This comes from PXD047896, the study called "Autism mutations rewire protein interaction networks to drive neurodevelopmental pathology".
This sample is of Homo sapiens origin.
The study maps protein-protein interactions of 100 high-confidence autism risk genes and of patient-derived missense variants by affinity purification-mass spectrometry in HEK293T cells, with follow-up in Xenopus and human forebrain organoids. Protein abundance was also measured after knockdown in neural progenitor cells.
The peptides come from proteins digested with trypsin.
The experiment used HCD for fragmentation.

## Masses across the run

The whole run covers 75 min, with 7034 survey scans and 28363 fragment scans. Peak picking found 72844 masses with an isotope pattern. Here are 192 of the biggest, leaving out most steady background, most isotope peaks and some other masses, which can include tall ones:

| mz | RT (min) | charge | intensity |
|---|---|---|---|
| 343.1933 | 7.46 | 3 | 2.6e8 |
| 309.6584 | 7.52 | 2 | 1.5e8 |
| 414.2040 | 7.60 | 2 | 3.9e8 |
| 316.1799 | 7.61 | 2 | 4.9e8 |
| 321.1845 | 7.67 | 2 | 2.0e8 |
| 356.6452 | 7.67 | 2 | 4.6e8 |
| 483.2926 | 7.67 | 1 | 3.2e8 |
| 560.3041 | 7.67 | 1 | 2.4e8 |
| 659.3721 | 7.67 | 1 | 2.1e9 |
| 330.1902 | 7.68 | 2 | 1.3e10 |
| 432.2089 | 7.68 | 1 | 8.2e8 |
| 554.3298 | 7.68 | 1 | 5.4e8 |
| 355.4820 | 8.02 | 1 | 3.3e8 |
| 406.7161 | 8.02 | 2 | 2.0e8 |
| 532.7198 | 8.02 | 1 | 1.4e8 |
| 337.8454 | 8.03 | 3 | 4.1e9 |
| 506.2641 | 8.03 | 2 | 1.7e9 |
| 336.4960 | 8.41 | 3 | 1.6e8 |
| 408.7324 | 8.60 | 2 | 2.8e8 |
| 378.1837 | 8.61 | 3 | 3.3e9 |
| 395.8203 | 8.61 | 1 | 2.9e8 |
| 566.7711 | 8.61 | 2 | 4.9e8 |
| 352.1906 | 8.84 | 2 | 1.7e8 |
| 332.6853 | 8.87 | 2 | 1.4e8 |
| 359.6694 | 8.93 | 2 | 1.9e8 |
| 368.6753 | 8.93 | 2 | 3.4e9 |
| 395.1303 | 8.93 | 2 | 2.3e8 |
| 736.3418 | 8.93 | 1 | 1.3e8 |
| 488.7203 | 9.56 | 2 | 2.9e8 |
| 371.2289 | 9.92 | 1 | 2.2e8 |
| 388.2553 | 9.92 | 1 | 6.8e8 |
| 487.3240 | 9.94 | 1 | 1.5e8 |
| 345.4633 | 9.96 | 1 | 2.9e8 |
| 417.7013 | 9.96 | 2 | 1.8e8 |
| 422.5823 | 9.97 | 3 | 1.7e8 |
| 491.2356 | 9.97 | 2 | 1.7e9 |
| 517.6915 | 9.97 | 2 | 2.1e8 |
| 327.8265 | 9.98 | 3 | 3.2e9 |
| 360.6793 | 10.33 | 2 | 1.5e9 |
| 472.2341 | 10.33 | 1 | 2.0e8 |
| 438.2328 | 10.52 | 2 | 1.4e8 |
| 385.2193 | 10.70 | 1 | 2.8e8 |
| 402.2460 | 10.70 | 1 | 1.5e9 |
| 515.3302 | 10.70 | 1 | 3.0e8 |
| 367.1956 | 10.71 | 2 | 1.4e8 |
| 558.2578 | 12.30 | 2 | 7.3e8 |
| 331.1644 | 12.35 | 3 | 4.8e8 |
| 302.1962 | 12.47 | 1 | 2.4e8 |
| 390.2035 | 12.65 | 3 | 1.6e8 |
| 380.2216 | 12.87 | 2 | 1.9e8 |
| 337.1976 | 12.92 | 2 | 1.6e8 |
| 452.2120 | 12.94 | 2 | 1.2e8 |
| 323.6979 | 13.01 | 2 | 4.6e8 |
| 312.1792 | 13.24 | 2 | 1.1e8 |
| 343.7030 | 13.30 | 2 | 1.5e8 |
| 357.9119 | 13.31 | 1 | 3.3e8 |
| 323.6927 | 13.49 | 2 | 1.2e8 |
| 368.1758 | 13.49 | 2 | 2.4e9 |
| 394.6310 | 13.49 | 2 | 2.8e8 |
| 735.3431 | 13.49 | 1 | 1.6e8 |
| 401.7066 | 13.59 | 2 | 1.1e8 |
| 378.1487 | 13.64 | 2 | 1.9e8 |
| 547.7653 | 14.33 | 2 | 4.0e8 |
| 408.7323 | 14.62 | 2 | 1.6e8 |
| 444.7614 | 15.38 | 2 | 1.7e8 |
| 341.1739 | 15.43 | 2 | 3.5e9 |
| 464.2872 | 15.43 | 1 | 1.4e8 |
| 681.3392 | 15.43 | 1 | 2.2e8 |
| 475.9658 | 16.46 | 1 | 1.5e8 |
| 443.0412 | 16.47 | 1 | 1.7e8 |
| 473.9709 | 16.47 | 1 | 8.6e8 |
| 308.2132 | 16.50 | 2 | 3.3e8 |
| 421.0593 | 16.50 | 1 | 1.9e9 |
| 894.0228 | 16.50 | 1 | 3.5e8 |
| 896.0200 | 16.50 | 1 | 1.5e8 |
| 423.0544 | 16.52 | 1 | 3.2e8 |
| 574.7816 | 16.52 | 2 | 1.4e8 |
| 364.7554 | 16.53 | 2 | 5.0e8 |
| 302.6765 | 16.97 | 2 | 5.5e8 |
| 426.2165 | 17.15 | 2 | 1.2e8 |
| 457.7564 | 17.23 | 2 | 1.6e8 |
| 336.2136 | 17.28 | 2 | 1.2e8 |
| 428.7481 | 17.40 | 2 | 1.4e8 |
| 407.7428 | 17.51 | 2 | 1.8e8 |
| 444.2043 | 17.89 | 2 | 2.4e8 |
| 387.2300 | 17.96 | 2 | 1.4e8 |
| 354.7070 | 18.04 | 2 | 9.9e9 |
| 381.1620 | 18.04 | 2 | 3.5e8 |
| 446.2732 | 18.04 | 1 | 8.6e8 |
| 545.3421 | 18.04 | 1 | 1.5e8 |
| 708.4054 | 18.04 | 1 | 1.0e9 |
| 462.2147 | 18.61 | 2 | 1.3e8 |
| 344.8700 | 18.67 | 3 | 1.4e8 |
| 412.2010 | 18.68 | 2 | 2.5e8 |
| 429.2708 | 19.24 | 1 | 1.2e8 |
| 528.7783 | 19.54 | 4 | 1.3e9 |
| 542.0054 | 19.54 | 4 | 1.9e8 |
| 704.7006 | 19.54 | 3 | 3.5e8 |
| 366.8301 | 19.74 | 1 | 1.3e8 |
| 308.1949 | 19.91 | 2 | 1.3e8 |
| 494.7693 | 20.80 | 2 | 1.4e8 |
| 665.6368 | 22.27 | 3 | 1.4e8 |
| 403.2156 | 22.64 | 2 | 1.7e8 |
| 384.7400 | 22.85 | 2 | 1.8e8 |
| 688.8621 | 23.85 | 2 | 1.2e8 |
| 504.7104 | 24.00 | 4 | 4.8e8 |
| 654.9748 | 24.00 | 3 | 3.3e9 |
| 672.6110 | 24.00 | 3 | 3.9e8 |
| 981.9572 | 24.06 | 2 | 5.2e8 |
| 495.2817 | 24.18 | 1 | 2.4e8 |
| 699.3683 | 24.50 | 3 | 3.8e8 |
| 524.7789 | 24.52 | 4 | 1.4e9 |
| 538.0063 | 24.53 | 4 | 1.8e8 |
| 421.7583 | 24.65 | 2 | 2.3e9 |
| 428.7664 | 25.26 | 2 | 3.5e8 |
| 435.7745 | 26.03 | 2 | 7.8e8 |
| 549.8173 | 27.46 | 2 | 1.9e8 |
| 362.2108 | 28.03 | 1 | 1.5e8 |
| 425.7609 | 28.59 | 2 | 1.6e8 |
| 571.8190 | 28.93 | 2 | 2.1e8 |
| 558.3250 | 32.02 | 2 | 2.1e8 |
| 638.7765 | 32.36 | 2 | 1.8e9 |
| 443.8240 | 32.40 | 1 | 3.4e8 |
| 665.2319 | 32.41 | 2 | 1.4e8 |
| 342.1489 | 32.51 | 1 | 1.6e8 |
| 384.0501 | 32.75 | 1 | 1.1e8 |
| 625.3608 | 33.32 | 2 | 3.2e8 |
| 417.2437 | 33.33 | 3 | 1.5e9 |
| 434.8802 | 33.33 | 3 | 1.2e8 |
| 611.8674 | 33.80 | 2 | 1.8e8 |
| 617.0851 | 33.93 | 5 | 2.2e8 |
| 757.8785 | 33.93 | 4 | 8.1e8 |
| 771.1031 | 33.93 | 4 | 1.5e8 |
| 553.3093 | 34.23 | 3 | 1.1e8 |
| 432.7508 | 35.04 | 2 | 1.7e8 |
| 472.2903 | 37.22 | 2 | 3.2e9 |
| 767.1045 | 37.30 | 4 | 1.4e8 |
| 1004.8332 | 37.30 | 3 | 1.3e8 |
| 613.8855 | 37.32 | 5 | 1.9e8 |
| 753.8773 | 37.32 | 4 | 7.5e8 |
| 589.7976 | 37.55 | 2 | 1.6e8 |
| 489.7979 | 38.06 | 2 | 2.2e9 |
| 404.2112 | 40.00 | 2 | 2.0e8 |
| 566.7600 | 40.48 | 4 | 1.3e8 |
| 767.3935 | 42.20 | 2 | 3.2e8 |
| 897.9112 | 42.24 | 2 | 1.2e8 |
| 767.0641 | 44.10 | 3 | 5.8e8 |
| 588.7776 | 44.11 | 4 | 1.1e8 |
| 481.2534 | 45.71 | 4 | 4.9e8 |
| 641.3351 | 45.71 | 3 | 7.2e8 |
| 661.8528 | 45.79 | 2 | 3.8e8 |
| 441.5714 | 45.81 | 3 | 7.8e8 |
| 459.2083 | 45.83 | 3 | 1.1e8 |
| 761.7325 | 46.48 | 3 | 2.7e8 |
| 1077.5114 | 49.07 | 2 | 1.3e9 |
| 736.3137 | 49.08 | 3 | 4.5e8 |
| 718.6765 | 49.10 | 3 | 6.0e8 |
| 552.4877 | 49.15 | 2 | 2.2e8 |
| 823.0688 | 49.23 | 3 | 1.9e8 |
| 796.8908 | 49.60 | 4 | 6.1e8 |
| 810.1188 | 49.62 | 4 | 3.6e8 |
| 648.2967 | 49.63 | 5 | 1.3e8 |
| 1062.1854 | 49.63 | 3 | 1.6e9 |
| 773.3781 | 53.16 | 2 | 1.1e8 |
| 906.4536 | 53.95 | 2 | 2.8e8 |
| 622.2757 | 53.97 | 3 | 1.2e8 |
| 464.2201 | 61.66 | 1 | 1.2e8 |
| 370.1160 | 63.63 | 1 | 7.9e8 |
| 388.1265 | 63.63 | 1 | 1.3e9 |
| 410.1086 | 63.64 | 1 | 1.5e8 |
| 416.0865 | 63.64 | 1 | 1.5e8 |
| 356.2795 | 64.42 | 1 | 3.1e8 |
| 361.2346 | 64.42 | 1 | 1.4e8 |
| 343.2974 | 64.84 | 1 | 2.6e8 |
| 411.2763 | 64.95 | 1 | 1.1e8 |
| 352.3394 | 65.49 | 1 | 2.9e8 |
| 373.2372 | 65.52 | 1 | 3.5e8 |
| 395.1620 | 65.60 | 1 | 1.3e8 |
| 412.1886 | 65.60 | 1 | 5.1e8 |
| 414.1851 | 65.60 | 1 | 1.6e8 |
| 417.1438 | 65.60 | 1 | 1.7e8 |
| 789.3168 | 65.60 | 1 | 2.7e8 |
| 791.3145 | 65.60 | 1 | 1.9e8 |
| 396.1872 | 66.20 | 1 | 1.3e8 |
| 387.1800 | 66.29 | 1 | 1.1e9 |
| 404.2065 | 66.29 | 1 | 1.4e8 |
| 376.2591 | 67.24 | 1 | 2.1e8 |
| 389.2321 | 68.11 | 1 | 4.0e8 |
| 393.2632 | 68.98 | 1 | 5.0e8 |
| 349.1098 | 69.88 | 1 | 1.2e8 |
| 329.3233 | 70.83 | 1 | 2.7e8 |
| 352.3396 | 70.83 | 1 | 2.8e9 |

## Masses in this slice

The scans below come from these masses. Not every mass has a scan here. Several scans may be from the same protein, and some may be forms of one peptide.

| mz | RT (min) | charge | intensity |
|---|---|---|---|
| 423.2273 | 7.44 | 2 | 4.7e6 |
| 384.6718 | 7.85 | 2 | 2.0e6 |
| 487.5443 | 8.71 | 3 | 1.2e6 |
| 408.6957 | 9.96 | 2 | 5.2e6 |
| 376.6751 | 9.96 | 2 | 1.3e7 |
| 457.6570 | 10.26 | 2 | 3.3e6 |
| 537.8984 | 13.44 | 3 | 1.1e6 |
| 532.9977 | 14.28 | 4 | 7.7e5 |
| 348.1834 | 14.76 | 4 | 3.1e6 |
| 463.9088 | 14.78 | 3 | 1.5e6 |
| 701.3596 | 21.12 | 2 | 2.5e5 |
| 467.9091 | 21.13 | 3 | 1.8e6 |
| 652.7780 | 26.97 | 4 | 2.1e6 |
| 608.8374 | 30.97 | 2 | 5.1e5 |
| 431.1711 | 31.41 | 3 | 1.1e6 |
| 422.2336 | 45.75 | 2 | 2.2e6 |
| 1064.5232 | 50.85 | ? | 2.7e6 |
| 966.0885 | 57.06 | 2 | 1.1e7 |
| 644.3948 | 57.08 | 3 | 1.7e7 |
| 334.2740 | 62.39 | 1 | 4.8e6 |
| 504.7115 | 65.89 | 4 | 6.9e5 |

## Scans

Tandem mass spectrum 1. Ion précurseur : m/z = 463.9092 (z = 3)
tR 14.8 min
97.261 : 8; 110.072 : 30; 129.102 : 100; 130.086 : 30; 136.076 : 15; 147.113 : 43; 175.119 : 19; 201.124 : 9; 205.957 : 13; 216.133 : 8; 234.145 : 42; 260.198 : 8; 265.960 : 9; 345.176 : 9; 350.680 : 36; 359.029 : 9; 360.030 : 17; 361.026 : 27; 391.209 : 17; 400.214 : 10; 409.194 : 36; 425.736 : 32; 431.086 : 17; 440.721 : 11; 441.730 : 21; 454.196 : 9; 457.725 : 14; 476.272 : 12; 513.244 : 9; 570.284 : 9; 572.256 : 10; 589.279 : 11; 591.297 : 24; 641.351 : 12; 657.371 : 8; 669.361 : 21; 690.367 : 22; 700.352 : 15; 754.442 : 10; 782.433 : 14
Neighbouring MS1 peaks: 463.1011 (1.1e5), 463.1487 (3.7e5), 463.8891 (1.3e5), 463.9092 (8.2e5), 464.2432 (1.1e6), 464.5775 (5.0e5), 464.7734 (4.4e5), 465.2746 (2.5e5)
Proposed peptide: HRDYKVDLESK (99%)
From: Zinc finger matrin-type protein 2 (ZMAT2, Q96NC0)
Marked peaks: 147.113 = y1, 234.145 = y2, 476.272 = y4, 591.297 = y5, 690.367 = y6, 409.194 = b3, 572.256 = b4, 700.352 = b5, 350.680 = b5(2+), 400.214 = b6(2+), 457.725 = b7(2+), 129.102 = y1-18, 130.086 = y1-17, 216.133 = y2-18, 345.176 = y3-18, 391.209 = b6-18(2+), 110.072 = imm(H), 136.076 = imm(Y)

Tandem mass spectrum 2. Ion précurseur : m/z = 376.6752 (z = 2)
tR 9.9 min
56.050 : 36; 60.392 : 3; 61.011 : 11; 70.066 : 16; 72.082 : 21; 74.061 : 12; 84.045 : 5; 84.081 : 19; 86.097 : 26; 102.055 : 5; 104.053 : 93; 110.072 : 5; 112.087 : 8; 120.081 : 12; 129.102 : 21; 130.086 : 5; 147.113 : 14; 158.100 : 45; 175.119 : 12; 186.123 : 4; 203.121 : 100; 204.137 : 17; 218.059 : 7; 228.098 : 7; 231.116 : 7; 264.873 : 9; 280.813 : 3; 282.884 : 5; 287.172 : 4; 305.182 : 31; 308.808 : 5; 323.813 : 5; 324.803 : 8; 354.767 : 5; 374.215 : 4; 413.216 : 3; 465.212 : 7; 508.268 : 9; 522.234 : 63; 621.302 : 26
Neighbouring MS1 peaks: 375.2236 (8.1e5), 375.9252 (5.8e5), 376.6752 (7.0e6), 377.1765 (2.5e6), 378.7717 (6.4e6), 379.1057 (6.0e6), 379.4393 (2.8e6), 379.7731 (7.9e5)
Proposed peptide: MVGC[Carbamidomethyl]TGK (99%)
From: Protein-L-isoaspartate(D-aspartate) O-methyltransferase (PCMT1, P22061)
Marked peaks: 147.113 = y1, 204.137 = y2, 305.182 = y3, 465.212 = y4, 522.234 = y5, 621.302 = y6, 231.116 = b2, 129.102 = y1-18, 130.086 = y1-17, 186.123 = y2-18, 287.172 = y3-18, 203.121 = a2, 218.059 = internal GC[Carbamidomethyl], 72.082 = imm(V), 74.061 = imm(T), 84.081 = imm(K-17), 104.053 = imm(M)

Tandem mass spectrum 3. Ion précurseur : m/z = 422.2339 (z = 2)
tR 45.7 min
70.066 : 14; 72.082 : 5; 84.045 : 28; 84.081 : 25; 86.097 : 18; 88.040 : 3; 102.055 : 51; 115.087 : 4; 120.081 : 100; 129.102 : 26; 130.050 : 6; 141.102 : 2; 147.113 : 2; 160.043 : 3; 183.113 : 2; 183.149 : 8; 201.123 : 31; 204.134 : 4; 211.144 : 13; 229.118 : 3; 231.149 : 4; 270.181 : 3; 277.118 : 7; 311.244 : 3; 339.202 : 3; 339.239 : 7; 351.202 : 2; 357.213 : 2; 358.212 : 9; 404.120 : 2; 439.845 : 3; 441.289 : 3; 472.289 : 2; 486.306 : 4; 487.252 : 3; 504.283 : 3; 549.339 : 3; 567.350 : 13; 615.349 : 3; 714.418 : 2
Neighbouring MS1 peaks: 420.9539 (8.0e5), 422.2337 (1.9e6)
Proposed peptide: EVKENPK (99%)
From: Protocadherin beta-4 (PCDHB4, Q9Y5E5)
Marked peaks: 147.113 = y1, 358.212 = y3, 487.252 = y4, 615.349 = y5, 714.418 = y6, 229.118 = b2, 357.213 = b3, 129.102 = y1-18, 339.202 = b3-18, 102.055 = a1, 201.123 = a2, 70.066 = imm(P), 72.082 = imm(V), 84.045 = imm(E-18), 84.081 = imm(K-17)

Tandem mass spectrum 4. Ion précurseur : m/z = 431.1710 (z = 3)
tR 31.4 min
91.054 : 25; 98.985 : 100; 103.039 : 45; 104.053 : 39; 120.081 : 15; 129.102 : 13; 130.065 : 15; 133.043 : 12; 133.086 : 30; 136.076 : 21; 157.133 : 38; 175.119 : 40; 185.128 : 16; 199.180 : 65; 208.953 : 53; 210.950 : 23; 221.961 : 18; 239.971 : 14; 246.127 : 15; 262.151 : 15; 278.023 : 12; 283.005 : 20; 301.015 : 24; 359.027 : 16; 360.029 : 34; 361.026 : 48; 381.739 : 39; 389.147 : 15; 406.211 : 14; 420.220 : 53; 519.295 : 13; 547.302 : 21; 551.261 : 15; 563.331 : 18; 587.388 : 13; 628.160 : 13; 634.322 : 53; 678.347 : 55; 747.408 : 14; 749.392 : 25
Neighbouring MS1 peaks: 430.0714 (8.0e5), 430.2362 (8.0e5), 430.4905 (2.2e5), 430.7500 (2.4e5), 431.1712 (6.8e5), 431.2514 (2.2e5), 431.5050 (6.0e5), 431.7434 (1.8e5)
Proposed peptide: AM[Oxidation]LDQLMGTSR plus an iron(III) ion in place of three protons (+52.911 Da), site not determined (90%)
From: Putative RNA-binding protein Luc7-like 2 (LUC7L2, Q9Y383)
Marked peaks: 175.119 = y1, 262.151 = y2, 420.220 = y4, 551.261 = y5, 628.160 = b5, 104.053 = imm(M)

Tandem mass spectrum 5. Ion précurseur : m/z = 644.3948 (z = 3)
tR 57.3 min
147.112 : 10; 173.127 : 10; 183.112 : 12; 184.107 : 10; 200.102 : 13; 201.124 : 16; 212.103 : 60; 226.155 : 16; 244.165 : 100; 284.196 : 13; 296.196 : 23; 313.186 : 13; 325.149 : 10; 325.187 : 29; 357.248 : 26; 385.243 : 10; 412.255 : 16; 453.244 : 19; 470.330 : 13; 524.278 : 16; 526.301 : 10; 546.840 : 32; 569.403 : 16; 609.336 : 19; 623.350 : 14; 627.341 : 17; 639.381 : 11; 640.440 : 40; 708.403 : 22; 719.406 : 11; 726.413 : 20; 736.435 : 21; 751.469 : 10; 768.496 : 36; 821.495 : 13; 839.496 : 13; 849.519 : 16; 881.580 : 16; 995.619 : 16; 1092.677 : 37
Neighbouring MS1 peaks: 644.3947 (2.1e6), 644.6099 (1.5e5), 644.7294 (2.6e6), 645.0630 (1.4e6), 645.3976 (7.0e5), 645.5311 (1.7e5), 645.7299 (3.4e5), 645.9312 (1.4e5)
Proposed peptide: VTIAQGGVLPNIQAVLLPK (99%)
From: Histone H2A type 1-A (H2AC1, Q96QV6) (or a close relative)
Marked peaks: 147.112 = y1, 244.165 = y2, 357.248 = y3, 470.330 = y4, 569.403 = y5, 640.440 = y6, 768.496 = y7, 881.580 = y8, 995.619 = y9, 1092.677 = y10, 546.840 = y10(2+), 201.124 = b2, 385.243 = b4, 627.341 = b7, 726.413 = b8, 839.496 = b9, 226.155 = y2-18, 751.469 = y7-17, 183.112 = b2-18, 296.196 = b3-18, 609.336 = b7-18, 708.403 = b8-18, 821.495 = b9-18, 173.127 = a2, 184.107 = internal PN-28, 200.102 = internal AQ, 212.103 = internal PN, 284.196 = internal AVL, 313.186 = internal IAQ, 325.187 = internal LPN, 412.255 = internal IQAV, 453.244 = internal PNIQ, 524.278 = internal PNIQA, 623.350 = internal PNIQAV

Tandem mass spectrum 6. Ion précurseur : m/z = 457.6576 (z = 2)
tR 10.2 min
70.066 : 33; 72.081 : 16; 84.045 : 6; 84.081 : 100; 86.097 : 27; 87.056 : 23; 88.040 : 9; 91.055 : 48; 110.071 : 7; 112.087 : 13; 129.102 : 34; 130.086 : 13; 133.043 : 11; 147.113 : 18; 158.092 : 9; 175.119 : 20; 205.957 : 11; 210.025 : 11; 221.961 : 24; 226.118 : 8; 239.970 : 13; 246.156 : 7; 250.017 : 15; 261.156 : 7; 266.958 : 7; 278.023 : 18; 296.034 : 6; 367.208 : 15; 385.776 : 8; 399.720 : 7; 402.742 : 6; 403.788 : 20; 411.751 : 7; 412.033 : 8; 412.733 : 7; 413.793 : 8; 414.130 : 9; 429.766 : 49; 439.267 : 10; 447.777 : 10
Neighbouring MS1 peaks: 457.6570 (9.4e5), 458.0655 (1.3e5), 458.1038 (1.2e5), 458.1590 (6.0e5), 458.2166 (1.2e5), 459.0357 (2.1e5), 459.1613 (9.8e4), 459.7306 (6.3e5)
Proposed peptide: NDEELNK with an iron(III) ion in place of three protons (+52.911 Da); the site is not settled (40%); or anything else (60%)
From: Histone H2A type 1-A (H2AC1, Q96QV6) (or a close relative), if the peptide is right
Marked peaks: 147.113 = y1, 261.156 = y2, 412.033 = b3, 129.102 = y1-18, 130.086 = y1-17, 87.056 = a1, 84.045 = imm(E-18), 84.081 = imm(K-17), 86.097 = imm(L/I), 88.040 = imm(D)

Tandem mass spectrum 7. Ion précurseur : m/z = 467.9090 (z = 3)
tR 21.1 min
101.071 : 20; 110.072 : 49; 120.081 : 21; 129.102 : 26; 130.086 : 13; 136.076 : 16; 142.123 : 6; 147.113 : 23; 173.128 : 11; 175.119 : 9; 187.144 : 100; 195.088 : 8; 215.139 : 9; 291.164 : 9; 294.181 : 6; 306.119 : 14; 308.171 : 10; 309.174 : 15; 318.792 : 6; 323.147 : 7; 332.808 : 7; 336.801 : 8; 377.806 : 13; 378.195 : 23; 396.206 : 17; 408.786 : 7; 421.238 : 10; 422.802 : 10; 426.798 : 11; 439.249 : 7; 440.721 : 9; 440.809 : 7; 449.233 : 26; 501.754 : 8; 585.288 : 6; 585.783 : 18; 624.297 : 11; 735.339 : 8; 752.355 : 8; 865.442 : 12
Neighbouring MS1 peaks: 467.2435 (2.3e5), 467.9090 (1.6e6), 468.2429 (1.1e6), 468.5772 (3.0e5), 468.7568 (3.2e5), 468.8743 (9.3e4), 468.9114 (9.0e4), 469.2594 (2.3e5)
Proposed peptide: TIQGHLQSENFK (99%)
From: U2 snRNP-associated SURP motif-containing protein (U2SURP, O15042)
Marked peaks: 147.113 = y1, 294.181 = y2, 624.297 = y5, 752.355 = y6, 501.754 = y8(2+), 215.139 = b2, 129.102 = y1-18, 130.086 = y1-17, 585.288 = y10-18(2+), 585.783 = y10-17(2+), 187.144 = a2, 195.088 = internal GH, 308.171 = internal GHL, 323.147 = internal QGH, 101.071 = imm(Q), 110.072 = imm(H), 120.081 = imm(F)

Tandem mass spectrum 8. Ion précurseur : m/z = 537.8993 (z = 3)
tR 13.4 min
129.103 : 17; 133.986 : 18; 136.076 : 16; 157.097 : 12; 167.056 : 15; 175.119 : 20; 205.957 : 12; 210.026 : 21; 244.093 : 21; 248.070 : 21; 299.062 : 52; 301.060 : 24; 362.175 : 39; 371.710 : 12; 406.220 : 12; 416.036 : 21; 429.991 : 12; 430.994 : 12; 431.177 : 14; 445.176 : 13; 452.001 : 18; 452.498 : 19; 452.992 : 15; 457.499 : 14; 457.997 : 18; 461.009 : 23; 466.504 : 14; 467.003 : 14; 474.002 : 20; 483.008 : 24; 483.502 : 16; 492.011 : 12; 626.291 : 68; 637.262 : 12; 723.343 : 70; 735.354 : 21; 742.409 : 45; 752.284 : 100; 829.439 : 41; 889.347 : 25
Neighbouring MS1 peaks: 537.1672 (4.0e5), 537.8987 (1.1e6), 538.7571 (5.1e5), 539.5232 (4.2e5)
Proposed peptide: DRDYSDHPSGGSYR (80%); or anything else (20%)
From: RNA-binding motif protein, X chromosome (RBMX, P38159) (or a close relative), if the peptide is right
Marked peaks: 175.119 = y1, 626.291 = y6, 723.343 = y7, 362.175 = y7(2+), 637.262 = b5, 752.284 = b6, 889.347 = b7, 445.176 = b7(2+), 136.076 = imm(Y)

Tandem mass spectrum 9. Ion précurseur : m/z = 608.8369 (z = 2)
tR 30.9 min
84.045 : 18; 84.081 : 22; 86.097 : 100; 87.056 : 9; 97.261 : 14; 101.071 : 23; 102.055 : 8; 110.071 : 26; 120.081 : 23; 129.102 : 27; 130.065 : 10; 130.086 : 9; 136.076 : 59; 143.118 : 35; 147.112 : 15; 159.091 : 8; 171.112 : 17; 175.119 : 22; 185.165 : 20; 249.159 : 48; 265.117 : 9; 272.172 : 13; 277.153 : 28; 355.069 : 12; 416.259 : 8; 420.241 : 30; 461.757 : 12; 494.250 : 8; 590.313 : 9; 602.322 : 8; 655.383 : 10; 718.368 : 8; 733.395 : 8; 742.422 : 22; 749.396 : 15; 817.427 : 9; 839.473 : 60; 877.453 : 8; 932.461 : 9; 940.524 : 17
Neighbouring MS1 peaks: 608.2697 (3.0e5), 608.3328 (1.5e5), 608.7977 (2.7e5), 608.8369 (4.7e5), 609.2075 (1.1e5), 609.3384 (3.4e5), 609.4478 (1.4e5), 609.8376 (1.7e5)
Proposed peptide: LYTPSGNIVPR (99%)
From: Transmembrane protein 177 (TMEM177, Q53S58)
Marked peaks: 175.119 = y1, 272.172 = y2, 655.383 = y6, 742.422 = y7, 839.473 = y8, 420.241 = y8(2+), 940.524 = y9, 277.153 = b2, 461.757 = y9-18(2+), 249.159 = a2, 265.117 = internal YT, 86.097 = imm(L/I), 87.056 = imm(N), 136.076 = imm(Y)

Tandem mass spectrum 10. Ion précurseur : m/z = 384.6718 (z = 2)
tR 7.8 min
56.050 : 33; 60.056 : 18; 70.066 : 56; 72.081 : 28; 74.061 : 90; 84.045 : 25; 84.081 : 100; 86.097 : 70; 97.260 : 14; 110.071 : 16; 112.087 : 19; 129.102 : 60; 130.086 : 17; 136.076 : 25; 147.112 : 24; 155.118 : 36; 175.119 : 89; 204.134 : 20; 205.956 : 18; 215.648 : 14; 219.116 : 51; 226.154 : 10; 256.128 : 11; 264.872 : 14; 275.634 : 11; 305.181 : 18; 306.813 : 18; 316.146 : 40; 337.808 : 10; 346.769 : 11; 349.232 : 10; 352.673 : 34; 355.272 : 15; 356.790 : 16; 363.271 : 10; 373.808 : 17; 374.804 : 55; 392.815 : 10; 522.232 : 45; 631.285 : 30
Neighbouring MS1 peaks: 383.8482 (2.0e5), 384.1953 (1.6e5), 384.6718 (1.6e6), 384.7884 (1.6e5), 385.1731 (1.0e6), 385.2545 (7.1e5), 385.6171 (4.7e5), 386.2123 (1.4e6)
Compared with scan 2, this peptide measures about 15.99 Da heavier. Recurring here: that scan's y1, y2, y3 and y5.
Proposed peptide: M[Oxidation]VGC[Carbamidomethyl]TGK (99%)
From: Protein-L-isoaspartate(D-aspartate) O-methyltransferase (PCMT1, P22061)
Marked peaks: 147.112 = y1, 204.134 = y2, 305.181 = y3, 522.232 = y5, 129.102 = y1-18, 130.086 = y1-17, 219.116 = a2, 352.673 = p-64(2+), 72.081 = imm(V), 74.061 = imm(T), 84.081 = imm(K-17)

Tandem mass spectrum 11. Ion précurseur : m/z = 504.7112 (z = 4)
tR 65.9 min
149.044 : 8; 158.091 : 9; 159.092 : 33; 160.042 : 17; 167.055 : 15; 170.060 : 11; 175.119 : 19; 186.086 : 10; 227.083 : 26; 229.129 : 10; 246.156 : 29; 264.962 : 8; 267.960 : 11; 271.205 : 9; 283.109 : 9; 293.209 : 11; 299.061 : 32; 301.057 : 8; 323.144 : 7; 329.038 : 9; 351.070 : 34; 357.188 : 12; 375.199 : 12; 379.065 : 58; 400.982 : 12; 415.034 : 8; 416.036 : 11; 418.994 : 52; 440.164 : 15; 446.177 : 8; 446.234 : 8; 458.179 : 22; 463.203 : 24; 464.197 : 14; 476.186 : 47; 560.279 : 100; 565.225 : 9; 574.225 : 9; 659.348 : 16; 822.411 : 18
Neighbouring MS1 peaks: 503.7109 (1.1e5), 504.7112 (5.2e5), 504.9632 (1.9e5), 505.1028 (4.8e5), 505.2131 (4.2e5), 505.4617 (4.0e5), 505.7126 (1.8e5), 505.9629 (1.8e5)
Proposed peptide: no reliable match

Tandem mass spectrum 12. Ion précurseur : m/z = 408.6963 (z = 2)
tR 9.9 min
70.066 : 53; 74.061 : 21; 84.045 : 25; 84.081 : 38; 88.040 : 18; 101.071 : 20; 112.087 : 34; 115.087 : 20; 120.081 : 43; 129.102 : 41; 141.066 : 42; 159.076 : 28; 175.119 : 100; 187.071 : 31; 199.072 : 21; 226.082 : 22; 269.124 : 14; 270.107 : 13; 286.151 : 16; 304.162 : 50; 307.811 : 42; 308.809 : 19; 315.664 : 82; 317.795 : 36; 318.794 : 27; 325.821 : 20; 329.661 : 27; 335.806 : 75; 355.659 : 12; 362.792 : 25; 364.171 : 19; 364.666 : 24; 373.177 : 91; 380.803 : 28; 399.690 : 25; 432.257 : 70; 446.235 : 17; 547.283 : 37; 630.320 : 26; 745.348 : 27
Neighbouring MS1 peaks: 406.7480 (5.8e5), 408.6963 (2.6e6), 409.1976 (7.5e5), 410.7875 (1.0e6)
Proposed peptide: DGPDKER (90%)
From: Ankyrin repeat domain-containing protein 11 (ANKRD11, Q6UB99)
Marked peaks: 175.119 = y1, 304.162 = y2, 432.257 = y3, 547.283 = y4, 270.107 = b3, 286.151 = y2-18, 88.040 = a1, 399.690 = p-18(2+), 70.066 = imm(P), 84.045 = imm(E-18), 84.081 = imm(K-17), 112.087 = imm(R-17)

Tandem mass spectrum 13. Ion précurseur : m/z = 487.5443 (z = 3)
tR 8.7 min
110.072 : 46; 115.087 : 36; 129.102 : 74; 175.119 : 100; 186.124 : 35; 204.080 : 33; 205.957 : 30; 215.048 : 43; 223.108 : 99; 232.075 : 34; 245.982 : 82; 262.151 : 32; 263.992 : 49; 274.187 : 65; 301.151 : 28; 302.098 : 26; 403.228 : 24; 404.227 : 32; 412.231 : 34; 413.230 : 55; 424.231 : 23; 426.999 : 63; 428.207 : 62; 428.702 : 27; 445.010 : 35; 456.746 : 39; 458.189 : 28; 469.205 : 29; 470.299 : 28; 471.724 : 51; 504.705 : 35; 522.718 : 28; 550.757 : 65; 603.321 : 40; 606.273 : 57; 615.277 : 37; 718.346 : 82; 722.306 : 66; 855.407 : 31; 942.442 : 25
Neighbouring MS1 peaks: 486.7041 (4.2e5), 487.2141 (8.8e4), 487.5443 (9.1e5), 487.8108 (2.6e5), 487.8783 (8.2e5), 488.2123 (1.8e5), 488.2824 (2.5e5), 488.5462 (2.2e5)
Proposed peptide: AC[Carbamidomethyl]ESASHDNQSVR (99%)
From: tRNA methyltransferase 10 homolog A (TRMT10A, Q8TBZ6)
Marked peaks: 175.119 = y1, 274.187 = y2, 603.321 = y5, 718.346 = y6, 855.407 = y7, 428.207 = y7(2+), 942.442 = y8, 471.724 = y8(2+), 550.757 = y10(2+), 615.277 = y11(2+), 232.075 = b2, 606.273 = y11-18(2+), 204.080 = a2, 110.072 = imm(H)

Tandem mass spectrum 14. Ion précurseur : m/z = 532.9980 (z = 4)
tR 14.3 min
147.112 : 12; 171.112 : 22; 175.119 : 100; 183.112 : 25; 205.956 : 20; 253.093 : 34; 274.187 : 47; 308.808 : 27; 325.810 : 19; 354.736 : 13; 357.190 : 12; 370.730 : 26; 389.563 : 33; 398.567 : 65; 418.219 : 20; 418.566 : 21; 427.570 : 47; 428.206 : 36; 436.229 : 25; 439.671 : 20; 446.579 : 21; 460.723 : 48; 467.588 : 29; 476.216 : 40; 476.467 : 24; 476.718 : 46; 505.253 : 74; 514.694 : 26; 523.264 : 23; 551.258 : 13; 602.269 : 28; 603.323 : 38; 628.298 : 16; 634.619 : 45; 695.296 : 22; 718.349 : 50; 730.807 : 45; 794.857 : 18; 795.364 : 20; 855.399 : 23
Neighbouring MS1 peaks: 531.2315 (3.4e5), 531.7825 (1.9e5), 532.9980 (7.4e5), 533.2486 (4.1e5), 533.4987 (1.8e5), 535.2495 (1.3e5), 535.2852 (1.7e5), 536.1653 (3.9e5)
Compared with scan 13, the neutral mass is about 668.35 Da heavier. Shared peaks include scan 13's y1, y2, y5, y6, y7 and y7(2+).
Proposed peptide: GAVPTDKAC[Carbamidomethyl]ESASHDNQSVR (99%)
From: tRNA methyltransferase 10 homolog A (TRMT10A, Q8TBZ6)
Marked peaks: 175.119 = y1, 274.187 = y2, 603.323 = y5, 718.349 = y6, 855.399 = y7, 428.206 = y7(2+), 695.296 = y12(2+), 730.807 = y13(2+), 794.857 = y14(2+), 602.269 = y16(3+), 634.619 = y17(3+), 476.216 = y17(4+), 476.467 = y17(4+)+i, 476.718 = y17(4+)+2i, 795.364 = y14(2+)+i

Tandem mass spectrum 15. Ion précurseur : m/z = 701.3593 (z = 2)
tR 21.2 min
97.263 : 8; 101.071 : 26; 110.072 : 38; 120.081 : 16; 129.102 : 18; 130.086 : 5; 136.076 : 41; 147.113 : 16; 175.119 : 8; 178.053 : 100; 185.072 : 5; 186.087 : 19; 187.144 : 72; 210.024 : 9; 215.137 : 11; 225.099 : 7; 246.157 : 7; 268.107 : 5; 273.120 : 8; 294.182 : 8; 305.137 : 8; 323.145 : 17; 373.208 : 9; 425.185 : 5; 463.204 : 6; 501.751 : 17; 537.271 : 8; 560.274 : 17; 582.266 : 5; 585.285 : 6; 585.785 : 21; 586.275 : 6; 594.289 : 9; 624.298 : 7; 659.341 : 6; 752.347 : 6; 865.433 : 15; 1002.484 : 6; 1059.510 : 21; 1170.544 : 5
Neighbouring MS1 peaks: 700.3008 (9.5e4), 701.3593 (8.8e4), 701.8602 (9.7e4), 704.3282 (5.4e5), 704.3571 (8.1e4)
Same neutral mass as scan 7, in a different charge state and at about the same time. Recurring here: that scan's b2, y1, y2, y5, y6 and y8(2+).
Proposed peptide: TIQGHLQSENFK (99%)
From: U2 snRNP-associated SURP motif-containing protein (U2SURP, O15042)
Marked peaks: 147.113 = y1, 294.182 = y2, 624.298 = y5, 752.347 = y6, 865.433 = y7, 1002.484 = y8, 501.751 = y8(2+), 1059.510 = y9, 594.289 = y10(2+), 215.137 = b2, 537.271 = b5, 129.102 = y1-18, 130.086 = y1-17, 1170.544 = y10-17, 585.285 = y10-18(2+), 585.785 = y10-17(2+), 187.144 = a2, 186.087 = internal QG, 323.145 = internal QGH, 101.071 = imm(Q), 110.072 = imm(H), 120.081 = imm(F)

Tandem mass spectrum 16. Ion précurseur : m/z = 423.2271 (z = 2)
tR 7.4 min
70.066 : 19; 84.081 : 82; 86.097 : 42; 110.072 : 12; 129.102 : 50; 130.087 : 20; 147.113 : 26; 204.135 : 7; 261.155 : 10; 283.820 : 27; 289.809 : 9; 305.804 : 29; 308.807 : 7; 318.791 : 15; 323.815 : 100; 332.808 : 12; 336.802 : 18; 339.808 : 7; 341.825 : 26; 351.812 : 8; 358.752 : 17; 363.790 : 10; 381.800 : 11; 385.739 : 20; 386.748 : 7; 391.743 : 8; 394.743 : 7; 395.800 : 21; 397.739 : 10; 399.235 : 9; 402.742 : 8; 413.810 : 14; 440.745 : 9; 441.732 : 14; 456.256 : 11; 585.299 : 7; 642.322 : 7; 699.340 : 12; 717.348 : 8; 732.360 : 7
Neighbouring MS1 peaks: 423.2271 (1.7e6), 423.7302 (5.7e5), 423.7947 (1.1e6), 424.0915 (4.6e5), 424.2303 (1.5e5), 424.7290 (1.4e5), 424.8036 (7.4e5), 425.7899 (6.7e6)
Proposed peptide: IARDEGGK (99%)
From: ADP/ATP translocase 2 (SLC25A5, P05141)
Marked peaks: 147.113 = y1, 204.135 = y2, 261.155 = y3, 732.360 = y7, 456.256 = b4, 585.299 = b5, 642.322 = b6, 699.340 = b7, 129.102 = y1-18, 130.087 = y1-17, 84.081 = imm(K-17), 86.097 = imm(L/I)

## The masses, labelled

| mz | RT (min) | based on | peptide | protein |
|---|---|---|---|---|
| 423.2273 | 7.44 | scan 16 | IARDEGGK | SLC25A5 |
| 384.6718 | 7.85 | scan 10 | M[Oxidation]VGC[Carbamidomethyl]TGK | PCMT1 |
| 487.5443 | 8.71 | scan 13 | AC[Carbamidomethyl]ESASHDNQSVR | TRMT10A |
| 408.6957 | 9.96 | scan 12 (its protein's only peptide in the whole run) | DGPDKER | ANKRD11 (rests on one peptide) |
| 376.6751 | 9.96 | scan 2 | MVGC[Carbamidomethyl]TGK | PCMT1 |
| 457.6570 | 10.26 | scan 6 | NDEELNK and an iron(III) ion in place of three protons (+52.911 Da), position not fixed by the fragments (only a guess) | H2AC1 (or a close relative), if the peptide is right |
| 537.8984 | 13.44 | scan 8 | DRDYSDHPSGGSYR (uncertain) | RBMX (or a close relative), if the peptide is right |
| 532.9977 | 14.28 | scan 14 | GAVPTDKAC[Carbamidomethyl]ESASHDNQSVR | TRMT10A |
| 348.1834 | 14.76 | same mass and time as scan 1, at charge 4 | HRDYKVDLESK | ZMAT2 |
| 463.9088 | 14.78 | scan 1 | HRDYKVDLESK | ZMAT2 |
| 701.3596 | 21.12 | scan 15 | TIQGHLQSENFK | U2SURP |
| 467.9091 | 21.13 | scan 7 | TIQGHLQSENFK | U2SURP |
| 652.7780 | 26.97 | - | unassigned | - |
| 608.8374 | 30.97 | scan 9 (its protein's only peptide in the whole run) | LYTPSGNIVPR | TMEM177 (rests on one peptide) |
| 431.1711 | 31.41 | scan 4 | AM[Oxidation]LDQLMGTSR plus an iron(III) ion in place of three protons (+52.911 Da), site not determined | LUC7L2 |
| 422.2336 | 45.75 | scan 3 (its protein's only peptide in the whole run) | EVKENPK | PCDHB4 (rests on one peptide) |
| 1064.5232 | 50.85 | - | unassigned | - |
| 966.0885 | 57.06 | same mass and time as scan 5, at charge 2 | VTIAQGGVLPNIQAVLLPK | H2AC1 (or a close relative) |
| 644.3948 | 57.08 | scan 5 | VTIAQGGVLPNIQAVLLPK | H2AC1 (or a close relative) |
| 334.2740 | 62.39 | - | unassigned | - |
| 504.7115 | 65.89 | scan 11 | unassigned | - |

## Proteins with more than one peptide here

- Scans 13 and 14: 2 peptides of tRNA methyltransferase 10 homolog A (TRMT10A, Q8TBZ6). These scans cover residues 277-296 of its 339 residues.